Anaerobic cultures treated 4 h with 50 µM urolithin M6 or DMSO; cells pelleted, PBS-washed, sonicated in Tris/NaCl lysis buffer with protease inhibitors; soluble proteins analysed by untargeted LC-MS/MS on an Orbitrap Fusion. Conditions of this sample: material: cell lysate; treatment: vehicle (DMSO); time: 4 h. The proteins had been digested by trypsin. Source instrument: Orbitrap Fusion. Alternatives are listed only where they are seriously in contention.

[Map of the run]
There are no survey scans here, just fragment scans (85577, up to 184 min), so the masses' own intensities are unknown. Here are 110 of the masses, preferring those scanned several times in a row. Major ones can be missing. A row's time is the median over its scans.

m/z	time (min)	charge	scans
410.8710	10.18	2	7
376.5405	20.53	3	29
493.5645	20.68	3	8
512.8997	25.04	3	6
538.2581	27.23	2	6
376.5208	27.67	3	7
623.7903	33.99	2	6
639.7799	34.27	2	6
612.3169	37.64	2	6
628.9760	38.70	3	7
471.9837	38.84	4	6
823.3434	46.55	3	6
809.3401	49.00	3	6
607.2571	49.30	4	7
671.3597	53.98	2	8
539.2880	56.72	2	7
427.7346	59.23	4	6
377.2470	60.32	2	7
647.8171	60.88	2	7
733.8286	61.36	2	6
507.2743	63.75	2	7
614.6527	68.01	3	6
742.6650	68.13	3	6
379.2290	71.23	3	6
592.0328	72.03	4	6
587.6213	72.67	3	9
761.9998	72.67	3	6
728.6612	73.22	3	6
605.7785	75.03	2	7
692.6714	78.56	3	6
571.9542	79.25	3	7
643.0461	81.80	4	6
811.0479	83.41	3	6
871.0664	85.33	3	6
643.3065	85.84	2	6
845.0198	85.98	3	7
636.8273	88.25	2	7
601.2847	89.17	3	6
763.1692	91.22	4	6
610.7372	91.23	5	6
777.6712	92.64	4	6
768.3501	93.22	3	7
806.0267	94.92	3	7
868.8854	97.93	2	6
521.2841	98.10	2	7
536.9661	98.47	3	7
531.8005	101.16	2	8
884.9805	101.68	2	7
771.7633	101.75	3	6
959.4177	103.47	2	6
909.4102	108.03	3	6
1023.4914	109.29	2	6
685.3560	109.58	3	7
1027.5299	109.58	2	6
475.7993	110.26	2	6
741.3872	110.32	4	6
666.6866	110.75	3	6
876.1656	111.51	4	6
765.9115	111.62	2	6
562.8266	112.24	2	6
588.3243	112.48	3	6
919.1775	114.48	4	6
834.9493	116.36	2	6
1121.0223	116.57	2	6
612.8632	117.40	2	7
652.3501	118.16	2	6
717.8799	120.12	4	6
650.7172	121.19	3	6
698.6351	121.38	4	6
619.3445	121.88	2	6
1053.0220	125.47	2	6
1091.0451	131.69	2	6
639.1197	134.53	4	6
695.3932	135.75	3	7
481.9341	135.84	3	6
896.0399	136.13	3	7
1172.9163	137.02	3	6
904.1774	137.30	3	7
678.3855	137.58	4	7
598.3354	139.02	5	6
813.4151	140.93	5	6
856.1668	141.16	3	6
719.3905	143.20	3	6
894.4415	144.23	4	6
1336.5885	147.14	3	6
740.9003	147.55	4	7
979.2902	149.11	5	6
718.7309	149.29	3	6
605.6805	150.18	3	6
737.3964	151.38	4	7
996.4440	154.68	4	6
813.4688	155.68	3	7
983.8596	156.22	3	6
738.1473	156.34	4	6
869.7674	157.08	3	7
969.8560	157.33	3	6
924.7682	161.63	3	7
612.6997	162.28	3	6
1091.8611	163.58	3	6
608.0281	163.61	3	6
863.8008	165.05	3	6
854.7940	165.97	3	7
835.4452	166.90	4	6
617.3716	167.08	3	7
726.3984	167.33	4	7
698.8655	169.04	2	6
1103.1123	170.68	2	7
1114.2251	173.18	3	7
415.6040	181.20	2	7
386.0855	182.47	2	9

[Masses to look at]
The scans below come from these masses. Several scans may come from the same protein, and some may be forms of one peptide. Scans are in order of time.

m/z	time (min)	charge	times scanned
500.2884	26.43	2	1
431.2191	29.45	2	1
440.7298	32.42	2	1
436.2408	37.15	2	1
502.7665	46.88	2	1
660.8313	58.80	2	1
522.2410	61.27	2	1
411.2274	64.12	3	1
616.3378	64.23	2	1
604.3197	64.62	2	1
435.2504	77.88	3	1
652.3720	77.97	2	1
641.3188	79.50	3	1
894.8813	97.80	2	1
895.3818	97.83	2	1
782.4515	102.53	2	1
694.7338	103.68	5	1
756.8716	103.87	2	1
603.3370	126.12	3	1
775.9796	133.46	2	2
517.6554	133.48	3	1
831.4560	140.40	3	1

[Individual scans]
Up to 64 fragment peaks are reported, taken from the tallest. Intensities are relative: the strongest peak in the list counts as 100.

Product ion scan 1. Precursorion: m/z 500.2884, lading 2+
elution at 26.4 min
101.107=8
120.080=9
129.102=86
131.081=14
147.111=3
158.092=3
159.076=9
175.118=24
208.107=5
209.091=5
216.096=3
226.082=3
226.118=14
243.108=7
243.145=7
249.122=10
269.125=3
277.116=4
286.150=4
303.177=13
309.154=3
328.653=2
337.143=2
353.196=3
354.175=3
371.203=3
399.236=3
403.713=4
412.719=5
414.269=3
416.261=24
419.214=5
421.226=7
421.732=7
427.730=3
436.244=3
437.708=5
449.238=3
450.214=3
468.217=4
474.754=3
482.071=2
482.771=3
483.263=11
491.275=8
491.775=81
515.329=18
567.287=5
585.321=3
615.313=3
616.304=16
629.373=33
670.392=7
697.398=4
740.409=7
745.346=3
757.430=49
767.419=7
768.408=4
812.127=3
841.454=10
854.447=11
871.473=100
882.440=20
Ions assigned:
y1 175.12
y2 303.18
y3 416.26
y4 515.33
y5 629.37
y6 757.43
y7 871.47
y7++ 436.24
b2 243.15
b3 371.20
b6 697.40
y1-NH3 158.09
y2-NH3 286.15
y3-NH3 399.24
y6-NH3 740.41
y7-NH3 854.45
y7-NH3++ 427.73
b2-NH3 226.12
b3-H2O 353.20
b3-NH3 354.18
b4-NH3 468.22
b5-NH3 567.29
a1 101.11
parent-NH3++ 491.78
int(NQ) 243.11
Best match: KNQNVLQR
Posterior probability: 0.99
Source protein: PTS system trehalose-specific IIBC component (treP, C0CXU8, [Clostridium] asparagiforme)

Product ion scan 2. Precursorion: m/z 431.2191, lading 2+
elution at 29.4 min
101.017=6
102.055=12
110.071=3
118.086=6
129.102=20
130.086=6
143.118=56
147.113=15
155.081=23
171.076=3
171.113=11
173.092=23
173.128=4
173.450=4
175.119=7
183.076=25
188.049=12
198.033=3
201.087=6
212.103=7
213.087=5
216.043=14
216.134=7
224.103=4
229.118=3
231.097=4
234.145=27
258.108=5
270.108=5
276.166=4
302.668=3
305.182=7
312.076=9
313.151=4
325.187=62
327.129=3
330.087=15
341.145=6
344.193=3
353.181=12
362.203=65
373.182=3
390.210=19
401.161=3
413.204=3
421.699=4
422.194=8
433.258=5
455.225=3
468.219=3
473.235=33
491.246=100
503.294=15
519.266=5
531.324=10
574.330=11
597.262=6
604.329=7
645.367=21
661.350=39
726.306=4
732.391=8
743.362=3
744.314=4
Ions assigned:
y1 147.11
y2 234.15
y3 305.18
y4 362.20
y5 491.25
y6 604.33
y6++ 302.67
y7 661.35
y8 732.39
b2 201.09
b3 258.11
y1-H2O 129.10
y1-NH3 130.09
y2-H2O 216.13
y4-H2O 344.19
y5-H2O 473.24
b2-H2O 183.08
b4-H2O 353.18
a1 102.06
a2 173.09
int(GI-CO) 143.12
int(GI) 171.11
Best match: EAGIEGASK
Posterior probability: 0.99
Source protein: PTS system trehalose-specific IIBC component (treP, C0CXU8, [Clostridium] asparagiforme)

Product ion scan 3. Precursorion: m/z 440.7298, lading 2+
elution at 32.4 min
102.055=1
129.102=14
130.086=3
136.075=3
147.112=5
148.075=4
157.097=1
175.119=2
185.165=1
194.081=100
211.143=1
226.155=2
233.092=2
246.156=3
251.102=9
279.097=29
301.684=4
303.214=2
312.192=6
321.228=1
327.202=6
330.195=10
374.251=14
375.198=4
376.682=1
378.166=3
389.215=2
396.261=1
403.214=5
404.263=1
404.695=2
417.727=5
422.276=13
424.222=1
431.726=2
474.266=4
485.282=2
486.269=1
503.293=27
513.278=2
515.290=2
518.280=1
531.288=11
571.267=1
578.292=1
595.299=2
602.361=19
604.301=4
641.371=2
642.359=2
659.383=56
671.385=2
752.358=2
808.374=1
Ions assigned:
y1 175.12
y2 303.21
y3 374.25
y4 503.29
y5 602.36
y5++ 301.68
b2 279.10
b3 378.17
y4-H2O 485.28
y4-NH3 486.27
a2 251.10
parent-H2O++ 431.73
immonium E 102.06
immonium Y 136.08
Best match: DYVEAKR
Posterior probability: 0.80
Source protein: ATP-binding cassette domain-containing protein (ABID13_004513, A0A3E2VRB8, Enterocloster citroniae), if the peptide is right

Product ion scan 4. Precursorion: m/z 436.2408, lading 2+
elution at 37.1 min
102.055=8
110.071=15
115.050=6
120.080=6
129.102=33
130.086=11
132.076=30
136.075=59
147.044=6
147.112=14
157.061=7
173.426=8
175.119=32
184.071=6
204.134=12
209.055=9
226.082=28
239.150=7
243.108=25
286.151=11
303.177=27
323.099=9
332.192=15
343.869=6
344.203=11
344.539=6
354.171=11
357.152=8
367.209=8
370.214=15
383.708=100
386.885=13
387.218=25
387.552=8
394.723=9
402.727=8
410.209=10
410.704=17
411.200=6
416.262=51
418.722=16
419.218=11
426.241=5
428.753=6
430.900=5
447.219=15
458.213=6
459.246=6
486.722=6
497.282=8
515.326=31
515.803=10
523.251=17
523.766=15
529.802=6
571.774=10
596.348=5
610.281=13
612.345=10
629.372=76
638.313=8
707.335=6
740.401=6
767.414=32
Relative to scan 1, the neutral mass is about 128.10 Da lighter. The peaks in common include that scan's y1, y2, y3, y4 and y5. Moved by the same mass: that scan's b3 to 243.11 (b2 here).
Ions assigned:
y1 175.12
y2 303.18
y3 416.26
y4 515.33
y5 629.37
b2 243.11
b3 357.15
y2-NH3 286.15
y5-NH3 612.35
y6-NH3 740.40
b2-NH3 226.08
Best match: NQNVLQR
Posterior probability: 0.99
Source protein: PTS system trehalose-specific IIBC component (treP, C0CXU8, [Clostridium] asparagiforme)

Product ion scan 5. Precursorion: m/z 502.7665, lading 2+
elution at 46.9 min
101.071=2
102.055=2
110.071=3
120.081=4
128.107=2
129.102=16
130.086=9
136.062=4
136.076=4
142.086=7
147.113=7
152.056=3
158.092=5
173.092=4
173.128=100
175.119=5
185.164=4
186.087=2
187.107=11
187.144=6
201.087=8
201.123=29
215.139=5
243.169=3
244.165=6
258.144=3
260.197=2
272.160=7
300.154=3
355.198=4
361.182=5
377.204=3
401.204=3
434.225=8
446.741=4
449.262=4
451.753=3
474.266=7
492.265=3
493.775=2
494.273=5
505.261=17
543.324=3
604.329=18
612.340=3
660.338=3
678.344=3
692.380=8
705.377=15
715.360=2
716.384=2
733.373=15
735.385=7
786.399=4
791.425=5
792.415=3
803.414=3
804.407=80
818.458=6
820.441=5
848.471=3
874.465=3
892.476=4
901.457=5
Ions assigned:
y1 147.11
y3 377.20
y4 434.23
y5 505.26
y6 604.33
y7 733.37
y8 804.41
b2 201.12
b3 272.16
b4 401.20
y1-H2O 129.10
y1-NH3 130.09
y2-H2O 258.14
y7-H2O 715.36
y8-H2O 786.40
a2 173.13
a3 244.17
int(AE-CO) 173.09
int(AE) 201.09
int(AEV) 300.15
immonium E 102.06
Best match: SIAEVAGTEK
Posterior probability: 0.99
Source protein: SPFH/Band 7/PHB domain protein (CLOSTASPAR_03963, C0D3X2, [Clostridium] asparagiforme)

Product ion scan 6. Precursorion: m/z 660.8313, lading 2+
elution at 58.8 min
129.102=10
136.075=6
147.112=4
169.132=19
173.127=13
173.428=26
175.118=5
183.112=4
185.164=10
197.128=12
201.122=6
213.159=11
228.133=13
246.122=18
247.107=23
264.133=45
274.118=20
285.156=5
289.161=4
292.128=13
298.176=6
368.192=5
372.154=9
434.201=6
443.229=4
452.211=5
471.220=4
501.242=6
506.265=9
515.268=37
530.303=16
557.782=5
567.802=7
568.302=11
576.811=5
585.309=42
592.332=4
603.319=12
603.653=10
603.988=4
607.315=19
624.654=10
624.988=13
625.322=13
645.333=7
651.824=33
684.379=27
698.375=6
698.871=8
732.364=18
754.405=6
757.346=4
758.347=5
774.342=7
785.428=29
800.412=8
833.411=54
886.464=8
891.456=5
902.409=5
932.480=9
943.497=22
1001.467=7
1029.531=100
Ions assigned:
y1 175.12
y2 289.16
y4 530.30
y5 645.33
y6 732.36
y7 833.41
y8 932.48
y9 1029.53
y9++ 515.27
b2 292.13
y9-H2O++ 506.27
b2-H2O 274.12
b3-NH3 372.15
b4-NH3 471.22
a2 264.13
parent-H2O++ 651.82
int(PV-CO) 169.13
int(VT-CO) 173.13
int(VT-H2O) 183.11
int(PV) 197.13
int(VT) 201.12
int(IN) 228.13
int(PVT) 298.18
immonium Y 136.08
Best match: QYPVTSDQINR
Posterior probability: 0.99
Source protein: Probable tRNA sulfurtransferase (thiI, A0ABV1D465, Enterocloster hominis)

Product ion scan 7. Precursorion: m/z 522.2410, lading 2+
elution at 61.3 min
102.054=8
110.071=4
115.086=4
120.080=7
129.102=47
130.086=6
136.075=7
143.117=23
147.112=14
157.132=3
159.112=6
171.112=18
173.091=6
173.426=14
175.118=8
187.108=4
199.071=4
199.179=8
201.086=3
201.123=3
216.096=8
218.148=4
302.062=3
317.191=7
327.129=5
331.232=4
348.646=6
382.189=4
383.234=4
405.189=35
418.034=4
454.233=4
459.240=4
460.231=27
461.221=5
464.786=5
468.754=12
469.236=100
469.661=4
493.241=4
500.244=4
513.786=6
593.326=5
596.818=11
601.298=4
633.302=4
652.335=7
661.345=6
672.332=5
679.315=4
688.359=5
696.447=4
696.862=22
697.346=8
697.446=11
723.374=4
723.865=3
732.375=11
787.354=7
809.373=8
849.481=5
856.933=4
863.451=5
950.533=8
Ions assigned: none
Best match: unknown

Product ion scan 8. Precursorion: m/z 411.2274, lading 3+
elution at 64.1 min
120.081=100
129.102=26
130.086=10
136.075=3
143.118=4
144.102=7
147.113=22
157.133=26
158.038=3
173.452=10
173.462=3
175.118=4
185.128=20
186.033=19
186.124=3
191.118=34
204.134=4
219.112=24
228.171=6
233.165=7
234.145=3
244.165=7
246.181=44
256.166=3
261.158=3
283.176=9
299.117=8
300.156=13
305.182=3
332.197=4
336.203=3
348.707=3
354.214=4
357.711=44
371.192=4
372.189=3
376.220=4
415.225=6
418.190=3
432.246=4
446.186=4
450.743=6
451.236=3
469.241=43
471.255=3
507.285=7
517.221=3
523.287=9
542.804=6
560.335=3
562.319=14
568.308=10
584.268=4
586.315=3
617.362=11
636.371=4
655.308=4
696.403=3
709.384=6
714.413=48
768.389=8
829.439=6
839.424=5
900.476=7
Ions assigned:
y1 147.11
y2 246.18
y4 432.25
y5 560.34
y6 617.36
y7 714.41
y7++ 357.71
y8 829.44
y8++ 415.23
y9 900.48
y9++ 450.74
y10++ 507.29
y11++ 542.80
b2 219.11
b3 332.20
y1-H2O 129.10
y1-NH3 130.09
y2-H2O 228.17
y7-H2O 696.40
y7-H2O++ 348.71
a2 191.12
int(AL-CO) 157.13
int(AL) 185.13
int(GK) 186.12
int(ALA) 256.17
int(PGK) 283.18
int(LAD) 300.16
int(PGKA) 354.21
int(ALAD) 371.19
int(GKAD) 372.19
int(PGKAD) 469.24
int(PGKADV) 568.31
immonium F 120.08
Best match: FALADPGKADVK
Posterior probability: 0.99
Source protein: PTS system trehalose-specific IIBC component (treP, C0CXU8, [Clostridium] asparagiforme)

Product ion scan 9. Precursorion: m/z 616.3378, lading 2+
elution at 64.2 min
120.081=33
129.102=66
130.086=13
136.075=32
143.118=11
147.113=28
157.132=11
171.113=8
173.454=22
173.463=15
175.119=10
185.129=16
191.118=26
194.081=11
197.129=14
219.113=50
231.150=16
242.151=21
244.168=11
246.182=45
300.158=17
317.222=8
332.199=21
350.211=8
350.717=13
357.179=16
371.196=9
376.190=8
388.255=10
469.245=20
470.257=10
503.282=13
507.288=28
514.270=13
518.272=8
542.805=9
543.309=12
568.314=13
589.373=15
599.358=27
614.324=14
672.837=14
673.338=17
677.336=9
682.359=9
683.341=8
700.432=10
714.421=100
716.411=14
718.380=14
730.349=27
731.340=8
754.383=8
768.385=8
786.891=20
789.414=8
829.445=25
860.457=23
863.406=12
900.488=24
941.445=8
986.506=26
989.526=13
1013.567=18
The same neutral mass as scan 8, at another charge and at about the same time. Recurring here: scan 8's b3, y1, y2, y7, y8, y9, y10++ and y11++.
Ions assigned:
y1 147.11
y2 246.18
y7 714.42
y8 829.45
y9 900.49
y10 1013.57
y10++ 507.29
y11++ 542.81
b2 219.11
b3 332.20
b10 986.51
y1-H2O 129.10
y1-NH3 130.09
y5-NH3 543.31
y6-H2O 599.36
a2 191.12
int(AL-CO) 157.13
int(AL) 185.13
int(LAD) 300.16
int(ALAD) 371.20
int(PGKAD) 469.25
int(PGKADV) 568.31
immonium F 120.08
Best match: FALADPGKADVK
Posterior probability: 0.99
Source protein: PTS system trehalose-specific IIBC component (treP, C0CXU8, [Clostridium] asparagiforme)

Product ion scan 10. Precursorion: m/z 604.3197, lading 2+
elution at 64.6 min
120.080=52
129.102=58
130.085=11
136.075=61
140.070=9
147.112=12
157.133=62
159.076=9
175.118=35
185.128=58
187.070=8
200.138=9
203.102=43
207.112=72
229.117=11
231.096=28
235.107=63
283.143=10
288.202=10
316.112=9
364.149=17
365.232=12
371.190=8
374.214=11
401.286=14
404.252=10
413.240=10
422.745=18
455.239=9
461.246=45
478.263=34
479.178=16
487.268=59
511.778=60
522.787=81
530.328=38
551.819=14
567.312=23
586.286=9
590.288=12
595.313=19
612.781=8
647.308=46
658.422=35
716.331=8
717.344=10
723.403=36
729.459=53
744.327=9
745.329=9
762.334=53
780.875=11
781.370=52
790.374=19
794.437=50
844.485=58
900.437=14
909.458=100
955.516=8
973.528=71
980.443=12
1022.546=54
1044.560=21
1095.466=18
Ions assigned:
y1 175.12
y2 288.20
y3 401.29
y4 530.33
y5 658.42
y6 729.46
y6++ 365.23
y7 844.49
y7++ 422.75
y8 973.53
y8++ 487.27
y9 1044.56
y9++ 522.79
b2 235.11
b3 364.15
b4 479.18
y8-H2O 955.52
y8-H2O++ 478.26
a2 207.11
parent-H2O++ 595.31
int(DA-CO) 159.08
int(DA) 187.07
int(AK) 200.14
int(AED) 316.11
immonium Y 136.08
Best match: YAEDAKELLR
Posterior probability: 0.99
Source protein: PTS system trehalose-specific IIBC component (treP, C0CXU8, [Clostridium] asparagiforme)

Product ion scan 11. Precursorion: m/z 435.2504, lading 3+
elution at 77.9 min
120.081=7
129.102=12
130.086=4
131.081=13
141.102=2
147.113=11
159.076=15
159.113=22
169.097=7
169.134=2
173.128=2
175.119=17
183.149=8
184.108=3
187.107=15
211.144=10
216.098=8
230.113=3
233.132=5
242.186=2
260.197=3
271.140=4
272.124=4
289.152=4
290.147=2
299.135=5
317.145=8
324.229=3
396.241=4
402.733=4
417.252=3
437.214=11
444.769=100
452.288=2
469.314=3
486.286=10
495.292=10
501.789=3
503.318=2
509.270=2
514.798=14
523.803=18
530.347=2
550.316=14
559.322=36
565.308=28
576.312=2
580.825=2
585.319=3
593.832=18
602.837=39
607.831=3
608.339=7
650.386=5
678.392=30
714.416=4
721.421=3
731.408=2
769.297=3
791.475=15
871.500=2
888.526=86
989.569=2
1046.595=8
Ions assigned:
y1 175.12
y2 290.15
y3 437.21
y4 565.31
y5 678.39
y6 791.48
y6++ 396.24
y7 888.53
y7++ 444.77
y8 989.57
y8++ 495.29
y9 1046.60
y9++ 523.80
y10++ 559.32
y11++ 602.84
b2 187.11
y7-NH3 871.50
y8-H2O++ 486.29
y9-H2O++ 514.80
y10-H2O++ 550.32
y11-H2O++ 593.83
b2-H2O 169.10
b7-H2O 608.34
b8-H2O 721.42
a2 159.11
int(SA-CO) 131.08
int(SA) 159.08
int(PL-CO) 183.15
int(PL) 211.14
int(SAG) 216.10
int(AGT) 230.11
int(IK) 242.19
int(SAGT) 317.15
int(PLI) 324.23
int(PLIKFD) 714.42
immonium F 120.08
Best match: VSAGTPLIKFDR
Posterior probability: 0.99
Source protein: PTS system trehalose-specific IIBC component (treP, C0CXU8, [Clostridium] asparagiforme)

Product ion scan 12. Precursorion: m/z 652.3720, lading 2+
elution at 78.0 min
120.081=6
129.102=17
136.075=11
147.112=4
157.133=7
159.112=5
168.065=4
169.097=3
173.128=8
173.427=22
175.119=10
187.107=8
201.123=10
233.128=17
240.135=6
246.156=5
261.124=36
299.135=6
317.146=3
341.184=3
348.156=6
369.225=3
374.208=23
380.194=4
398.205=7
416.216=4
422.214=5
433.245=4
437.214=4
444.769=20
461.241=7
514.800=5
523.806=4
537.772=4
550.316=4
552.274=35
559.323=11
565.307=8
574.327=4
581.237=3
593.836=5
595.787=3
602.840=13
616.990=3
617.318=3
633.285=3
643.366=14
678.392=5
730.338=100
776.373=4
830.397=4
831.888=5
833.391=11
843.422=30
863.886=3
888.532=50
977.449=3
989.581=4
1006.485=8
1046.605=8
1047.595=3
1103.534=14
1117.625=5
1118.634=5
Same neutral mass as scan 11, in a different charge state and at about the same time. Shared peaks include that scan's y5, y7, y7++, y8, y9, y9++, y10++ and y11++.
Ions assigned:
y1 175.12
y3 437.21
y4 565.31
y5 678.39
y7 888.53
y7++ 444.77
y8 989.58
y9 1046.61
y9++ 523.81
y10 1117.63
y10++ 559.32
y11++ 602.84
b2 187.11
b5 416.22
y9-H2O++ 514.80
y10-H2O++ 550.32
y11-H2O++ 593.84
b2-H2O 169.10
b3-H2O 240.14
b5-H2O 398.21
a2 159.11
parent-H2O++ 643.37
int(SAGT) 317.15
immonium F 120.08
y10 M+1 1118.63
Best match: VSAGTPLIKFDR
Posterior probability: 0.99
Source protein: PTS system trehalose-specific IIBC component (treP, C0CXU8, [Clostridium] asparagiforme)

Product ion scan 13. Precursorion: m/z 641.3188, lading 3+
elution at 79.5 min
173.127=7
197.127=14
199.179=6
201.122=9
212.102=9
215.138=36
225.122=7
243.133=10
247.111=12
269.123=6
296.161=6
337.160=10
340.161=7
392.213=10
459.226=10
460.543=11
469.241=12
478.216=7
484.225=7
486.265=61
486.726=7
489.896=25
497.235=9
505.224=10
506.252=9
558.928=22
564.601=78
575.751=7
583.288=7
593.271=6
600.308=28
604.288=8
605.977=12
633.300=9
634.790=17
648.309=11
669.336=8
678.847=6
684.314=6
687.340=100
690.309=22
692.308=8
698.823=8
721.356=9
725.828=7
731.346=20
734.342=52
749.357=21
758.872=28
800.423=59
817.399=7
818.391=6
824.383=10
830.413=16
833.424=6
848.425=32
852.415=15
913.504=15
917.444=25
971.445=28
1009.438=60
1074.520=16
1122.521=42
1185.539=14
Ions assigned:
y5 486.27
y6 600.31
y7 687.34
y8 800.42
y9 913.50
y10 1074.52
b4 337.16
b7 648.31
b8 749.36
b9 848.43
b10 1009.44
b10++ 505.22
b11 1122.52
y2-NH3 201.12
y5-NH3 469.24
y6-NH3 583.29
y13-NH3++ 678.85
y18-NH3++ 917.44
b8-H2O 731.35
b9-H2O 830.41
a8 721.36
int(NP) 212.10
int(NPG) 269.12
int(PGNA) 340.16
Best match: AAGHPDVTVC[+58.0055]IISNPGNAK
Posterior probability: 0.90
Source protein: PTS system trehalose-specific IIBC component (treP, C0CXU8, [Clostridium] asparagiforme)

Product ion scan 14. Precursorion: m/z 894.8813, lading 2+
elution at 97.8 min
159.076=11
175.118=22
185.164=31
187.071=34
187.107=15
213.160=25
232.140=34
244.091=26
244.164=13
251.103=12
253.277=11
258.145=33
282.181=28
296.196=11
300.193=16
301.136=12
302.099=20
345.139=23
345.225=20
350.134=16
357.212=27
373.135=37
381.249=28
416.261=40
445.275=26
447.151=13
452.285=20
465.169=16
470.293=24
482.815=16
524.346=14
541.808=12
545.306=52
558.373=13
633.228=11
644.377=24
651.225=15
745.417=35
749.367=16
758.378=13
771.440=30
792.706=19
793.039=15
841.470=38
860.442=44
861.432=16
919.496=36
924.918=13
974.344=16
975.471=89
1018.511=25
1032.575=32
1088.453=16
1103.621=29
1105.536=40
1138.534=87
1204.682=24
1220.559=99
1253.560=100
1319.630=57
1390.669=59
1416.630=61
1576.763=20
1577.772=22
Ions assigned:
y1 175.12
y2 232.14
y3 345.23
y4 416.26
y5 545.31
y6 644.38
y7 745.42
y8 860.44
y9 975.47
y10 1138.53
y11 1253.56
y12 1416.63
b2 187.07
b3 244.09
b4 373.14
b6 651.23
a2 159.08
a4 345.14
int(DGE) 302.10
int(GEY) 350.13
Best match: ADGEYDYDDTVEALGR
Posterior probability: 0.99
Source protein: Probable tRNA sulfurtransferase (thiI, A0ABV1D465, Enterocloster hominis)
Probable co-eluting peptide: IVSVAVDSDDTEINALK/2 at m/z 894.96, with b2 213.16, b3 300.19, y4 445.28, b5 470.29, y10 1105.54, y11 1220.56, y12 1319.63, y13 1390.67, y15 1576.76

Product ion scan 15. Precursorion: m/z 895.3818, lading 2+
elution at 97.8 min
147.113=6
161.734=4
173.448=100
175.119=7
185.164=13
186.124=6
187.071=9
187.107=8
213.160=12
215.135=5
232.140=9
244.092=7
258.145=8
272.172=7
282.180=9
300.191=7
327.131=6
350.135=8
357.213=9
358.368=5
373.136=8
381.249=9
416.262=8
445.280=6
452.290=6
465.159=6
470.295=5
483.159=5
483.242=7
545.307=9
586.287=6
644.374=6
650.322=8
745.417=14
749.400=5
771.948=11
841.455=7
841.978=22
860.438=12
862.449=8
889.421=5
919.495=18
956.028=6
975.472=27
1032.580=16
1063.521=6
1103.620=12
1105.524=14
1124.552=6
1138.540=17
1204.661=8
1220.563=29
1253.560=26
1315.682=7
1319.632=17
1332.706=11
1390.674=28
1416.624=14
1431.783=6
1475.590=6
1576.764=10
Ions assigned:
y1 175.12
y2 232.14
y4 416.26
y5 545.31
y6 644.37
y7 745.42
y8 860.44
y9 975.47
y10 1138.54
y11 1253.56
y12 1416.62
b2 187.07
b3 244.09
b4 373.14
int(GEY) 350.14
int(DGEY) 465.16
Best match: ADGEYDYDDTVEALGR via the M+1 peak
Posterior probability: 0.99
Source protein: Probable tRNA sulfurtransferase (thiI, A0ABV1D465, Enterocloster hominis)

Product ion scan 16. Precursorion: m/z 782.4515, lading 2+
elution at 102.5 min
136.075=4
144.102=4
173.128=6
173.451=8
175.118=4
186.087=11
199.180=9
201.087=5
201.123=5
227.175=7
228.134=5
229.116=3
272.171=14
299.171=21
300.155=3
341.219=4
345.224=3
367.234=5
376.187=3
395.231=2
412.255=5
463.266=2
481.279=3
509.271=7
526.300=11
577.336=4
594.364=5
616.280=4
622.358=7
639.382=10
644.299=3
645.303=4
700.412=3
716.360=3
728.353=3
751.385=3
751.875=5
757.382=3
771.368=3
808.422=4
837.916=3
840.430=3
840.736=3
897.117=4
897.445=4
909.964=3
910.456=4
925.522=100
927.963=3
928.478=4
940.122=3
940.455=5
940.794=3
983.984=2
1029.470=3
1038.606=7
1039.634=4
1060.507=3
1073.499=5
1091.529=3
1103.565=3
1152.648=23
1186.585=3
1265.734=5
Ions assigned:
y1 175.12
y3 345.22
y7 700.41
y9 925.52
y9++ 463.27
y10 1038.61
y11 1152.65
y12 1265.73
b2 186.09
b3 299.17
b4 412.26
b5 526.30
b6 639.38
b4-NH3 395.23
b5-NH3 509.27
b6-NH3 622.36
int(LI-CO) 199.18
int(LI) 227.18
int(NL) 228.13
int(NLI) 341.22
Best match: ANLINIPQGAQVGIR
Posterior probability: 0.99
Source protein: Polysaccharide deacetylase family protein (WMQ36_04065, A0ABV1D162, Enterocloster hominis)

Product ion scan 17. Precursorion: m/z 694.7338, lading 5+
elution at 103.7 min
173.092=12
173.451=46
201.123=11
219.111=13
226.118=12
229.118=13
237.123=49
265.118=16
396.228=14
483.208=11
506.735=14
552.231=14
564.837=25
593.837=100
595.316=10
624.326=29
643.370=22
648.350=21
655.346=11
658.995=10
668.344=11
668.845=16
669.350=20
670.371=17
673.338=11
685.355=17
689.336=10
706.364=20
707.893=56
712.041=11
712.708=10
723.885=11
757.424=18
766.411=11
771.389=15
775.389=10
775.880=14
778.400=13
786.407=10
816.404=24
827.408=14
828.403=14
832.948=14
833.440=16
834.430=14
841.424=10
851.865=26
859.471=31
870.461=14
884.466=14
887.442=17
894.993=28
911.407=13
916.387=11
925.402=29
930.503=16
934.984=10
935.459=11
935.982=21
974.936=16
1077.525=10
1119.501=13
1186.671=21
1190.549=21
Ions assigned: none
Best match: no confident match

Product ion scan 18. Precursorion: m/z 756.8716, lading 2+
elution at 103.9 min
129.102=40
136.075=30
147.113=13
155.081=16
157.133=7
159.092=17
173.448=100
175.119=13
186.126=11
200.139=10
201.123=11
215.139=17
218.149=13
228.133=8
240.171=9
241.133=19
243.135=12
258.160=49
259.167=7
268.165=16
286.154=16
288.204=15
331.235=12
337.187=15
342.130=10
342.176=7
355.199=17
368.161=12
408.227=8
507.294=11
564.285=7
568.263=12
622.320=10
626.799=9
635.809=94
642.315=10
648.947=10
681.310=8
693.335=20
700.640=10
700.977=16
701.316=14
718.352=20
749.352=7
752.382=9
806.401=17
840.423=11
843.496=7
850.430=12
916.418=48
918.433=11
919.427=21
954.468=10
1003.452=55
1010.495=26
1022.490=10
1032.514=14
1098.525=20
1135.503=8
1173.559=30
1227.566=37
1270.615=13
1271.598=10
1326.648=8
Ions assigned:
y1 175.12
y7 916.42
y8 1003.45
y10 1173.56
y11 1270.62
y11++ 635.81
b2 243.14
y2-H2O 286.15
y9-H2O 1098.53
y11-H2O++ 626.80
a2 215.14
int(LPG) 268.17
int(PGIS) 355.20
immonium W 159.09
Best match: ELPGISPEEAWER
Posterior probability: 0.65
Source protein: 16S rRNA (cytosine(967)-C(5))-methyltransferase (sun, C0D9B6, [Clostridium] asparagiforme), if the peptide is right

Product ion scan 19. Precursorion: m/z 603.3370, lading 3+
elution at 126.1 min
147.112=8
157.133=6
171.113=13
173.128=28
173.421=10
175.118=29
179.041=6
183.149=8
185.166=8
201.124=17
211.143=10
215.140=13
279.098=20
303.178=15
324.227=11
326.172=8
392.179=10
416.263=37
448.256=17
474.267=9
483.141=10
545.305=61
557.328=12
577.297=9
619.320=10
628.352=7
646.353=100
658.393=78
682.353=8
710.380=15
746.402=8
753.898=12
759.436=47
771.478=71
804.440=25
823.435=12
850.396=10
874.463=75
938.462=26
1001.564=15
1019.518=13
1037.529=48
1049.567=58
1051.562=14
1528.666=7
Ions assigned:
y1 175.12
y2 303.18
y3 416.26
y5 646.35
y6 759.44
y7 874.46
y8 1037.53
b4 448.26
b5 545.31
b6 658.39
b7 771.48
b9 1049.57
y8-H2O 1019.52
int(PL-CO) 183.15
int(PL) 211.14
int(LT) 215.14
int(YD) 279.10
int(PLL) 324.23
Best match: KTFAPLLYDLTELQR
Posterior probability: 0.99
Source protein: DNA topoisomerase 3 (topB, A0AA41FEX8, Enterocloster citroniae)

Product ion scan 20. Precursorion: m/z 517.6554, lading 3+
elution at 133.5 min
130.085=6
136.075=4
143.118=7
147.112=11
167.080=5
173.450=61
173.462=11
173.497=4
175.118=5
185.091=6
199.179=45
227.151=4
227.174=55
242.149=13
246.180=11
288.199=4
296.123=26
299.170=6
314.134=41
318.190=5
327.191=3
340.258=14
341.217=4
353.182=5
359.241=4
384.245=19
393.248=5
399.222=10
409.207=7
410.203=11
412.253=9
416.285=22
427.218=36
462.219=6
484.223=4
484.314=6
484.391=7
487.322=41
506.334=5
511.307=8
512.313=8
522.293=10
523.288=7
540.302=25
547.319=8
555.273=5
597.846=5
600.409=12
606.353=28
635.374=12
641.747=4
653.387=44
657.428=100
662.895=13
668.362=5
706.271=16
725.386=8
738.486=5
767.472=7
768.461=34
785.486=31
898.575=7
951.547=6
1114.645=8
Ions assigned:
y1 147.11
y2 246.18
y4 416.29
y5 487.32
y6 600.41
y7 657.43
y8 785.49
y8++ 393.25
y9 898.58
y11 1114.65
y12++ 606.35
y13++ 662.90
b2 227.17
b3 340.26
b6 653.39
b9 951.55
y1-NH3 130.09
y8-NH3 768.46
y12-NH3++ 597.85
b5-H2O 506.33
b6-H2O 635.37
a2 199.18
int(PS-H2O) 167.08
int(PS) 185.09
int(IQ) 242.15
int(PSE-H2O) 296.12
int(IQG) 299.17
int(PSE) 314.13
int(AGLV) 341.22
int(IQGI) 412.25
int(IPSE) 427.22
int(PSEIQ) 555.27
Best match: IIIPSEIQGIAGLVK
Posterior probability: 0.99
Source protein: SPFH/Band 7/PHB domain protein (CLOSTASPAR_03963, C0D3X2, [Clostridium] asparagiforme)

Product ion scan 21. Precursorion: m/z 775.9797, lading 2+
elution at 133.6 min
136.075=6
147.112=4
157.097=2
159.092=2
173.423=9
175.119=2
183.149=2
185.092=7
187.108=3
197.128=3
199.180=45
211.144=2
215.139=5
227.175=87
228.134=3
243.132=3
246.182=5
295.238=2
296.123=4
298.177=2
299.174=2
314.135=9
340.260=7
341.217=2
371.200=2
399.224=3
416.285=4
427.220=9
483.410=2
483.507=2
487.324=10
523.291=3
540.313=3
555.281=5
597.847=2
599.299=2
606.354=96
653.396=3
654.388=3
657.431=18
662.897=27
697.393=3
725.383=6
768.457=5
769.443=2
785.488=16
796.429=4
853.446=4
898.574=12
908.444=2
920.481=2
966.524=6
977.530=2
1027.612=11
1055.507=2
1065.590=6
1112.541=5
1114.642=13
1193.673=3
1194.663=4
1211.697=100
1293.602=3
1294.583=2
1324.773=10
Same neutral mass as scan 20, at another charge and at about the same time. Recurring here: that scan's y4, y5, y7, y8, y9, y11, y12++ and y13++.
Ions assigned:
y1 147.11
y2 246.18
y4 416.29
y5 487.32
y7 657.43
y8 785.49
y9 898.57
y10 1027.61
y11 1114.64
y12 1211.70
y12++ 606.35
y13 1324.77
y13++ 662.90
b2 227.18
b3 340.26
b6 653.40
y8-NH3 768.46
y12-H2O 1193.67
y12-NH3 1194.66
y12-NH3++ 597.85
y13-NH3++ 654.39
a2 199.18
int(PS-CO) 157.10
int(IP-CO) 183.15
int(PS) 185.09
int(IP) 211.14
int(EI-CO) 215.14
int(EI) 243.13
int(PSE-H2O) 296.12
int(IPS) 298.18
int(IQG) 299.17
int(PSE) 314.14
int(AGLV) 341.22
int(IPSE) 427.22
int(PSEIQ) 555.28
Best match: IIIPSEIQGIAGLVK
Posterior probability: 0.99
Source protein: SPFH/Band 7/PHB domain protein (CLOSTASPAR_03963, C0D3X2, [Clostridium] asparagiforme)

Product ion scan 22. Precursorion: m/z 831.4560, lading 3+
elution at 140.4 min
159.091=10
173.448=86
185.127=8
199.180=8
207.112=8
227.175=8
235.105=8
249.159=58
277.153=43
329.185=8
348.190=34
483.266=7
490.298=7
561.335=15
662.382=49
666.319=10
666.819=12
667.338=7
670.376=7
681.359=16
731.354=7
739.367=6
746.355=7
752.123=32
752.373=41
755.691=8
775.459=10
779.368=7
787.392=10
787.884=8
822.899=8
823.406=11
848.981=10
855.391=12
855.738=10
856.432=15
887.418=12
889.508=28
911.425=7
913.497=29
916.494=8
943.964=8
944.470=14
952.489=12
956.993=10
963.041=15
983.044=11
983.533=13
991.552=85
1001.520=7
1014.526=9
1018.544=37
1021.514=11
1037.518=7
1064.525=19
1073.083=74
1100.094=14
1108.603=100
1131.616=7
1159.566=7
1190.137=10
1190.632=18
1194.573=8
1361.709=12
Ions assigned:
y4 490.30
y5 561.34
y6 662.38
y7 775.46
y8 889.51
y9 1018.54
y10 1131.62
y15++ 848.98
y16++ 913.50
y17++ 963.04
y18++ 991.55
y19++ 1073.08
y20++ 1108.60
y21++ 1190.14
b2 277.15
b3 348.19
b6 667.34
b8 952.49
b12 1361.71
b12++ 681.36
y9-NH3 1001.52
y18-NH3++ 983.04
y20-NH3++ 1100.09
a2 249.16
int(AI) 185.13
int(YA-CO) 207.11
int(YA) 235.11
y21++ M+1 1190.63
Best match: LYAYGVERPLQAIENLTATTLR
Posterior probability: 0.99
Source protein: SPFH/Band 7/PHB domain protein (CLOSTASPAR_03963, C0D3X2, [Clostridium] asparagiforme)

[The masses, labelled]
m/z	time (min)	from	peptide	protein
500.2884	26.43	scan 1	KNQNVLQR	treP
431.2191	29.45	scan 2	EAGIEGASK	treP
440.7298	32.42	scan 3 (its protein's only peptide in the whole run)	DYVEAKR (uncertain)	ATP-binding cassette domain-containing protein (A0A3E2VRB8), if the peptide is right (rests on one peptide)
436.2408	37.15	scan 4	NQNVLQR	treP
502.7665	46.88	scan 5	SIAEVAGTEK	SPFH/Band 7/PHB domain protein (C0D3X2)
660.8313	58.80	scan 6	QYPVTSDQINR	thiI
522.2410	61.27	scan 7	unassigned	-
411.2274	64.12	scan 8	FALADPGKADVK	treP
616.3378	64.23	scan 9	FALADPGKADVK	treP
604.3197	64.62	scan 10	YAEDAKELLR	treP
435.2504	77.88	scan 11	VSAGTPLIKFDR	treP
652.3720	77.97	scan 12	VSAGTPLIKFDR	treP
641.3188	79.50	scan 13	AAGHPDVTVC[+58.0055]IISNPGNAK	treP
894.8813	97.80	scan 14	ADGEYDYDDTVEALGR	thiI
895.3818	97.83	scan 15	ADGEYDYDDTVEALGR via the M+1 peak	thiI
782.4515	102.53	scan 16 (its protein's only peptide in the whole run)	ANLINIPQGAQVGIR	Polysaccharide deacetylase family protein (A0ABV1D162) (rests on one peptide)
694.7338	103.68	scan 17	unassigned	-
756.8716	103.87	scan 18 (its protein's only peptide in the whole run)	ELPGISPEEAWER (uncertain)	sun, if the peptide is right (rests on one peptide)
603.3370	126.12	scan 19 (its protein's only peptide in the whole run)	KTFAPLLYDLTELQR	topB (rests on one peptide)
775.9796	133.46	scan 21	IIIPSEIQGIAGLVK	SPFH/Band 7/PHB domain protein (C0D3X2)
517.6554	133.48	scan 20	IIIPSEIQGIAGLVK	SPFH/Band 7/PHB domain protein (C0D3X2)
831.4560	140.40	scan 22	LYAYGVERPLQAIENLTATTLR	SPFH/Band 7/PHB domain protein (C0D3X2)

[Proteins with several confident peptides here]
- Scans 1, 2, 4, 8, 9, 10, 11, 12 and 13: 7 peptides of PTS system trehalose-specific IIBC component (treP, C0CXU8, [Clostridium] asparagiforme). These scans cover residues 4-13, 33-44, 80-88, 97-104, 605-616 and 621-639 of its 660 residues.
- Scans 5, 20, 21 and 22: 3 peptides of SPFH/Band 7/PHB domain protein (CLOSTASPAR_03963, C0D3X2, [Clostridium] asparagiforme). These scans cover residues 103-124 and 290-314 of its 320 residues.
- Scans 6, 14 and 15: 2 peptides of Probable tRNA sulfurtransferase (thiI, A0ABV1D465, Enterocloster hominis). These scans cover residues 55-70 and 120-130 of its 394 residues.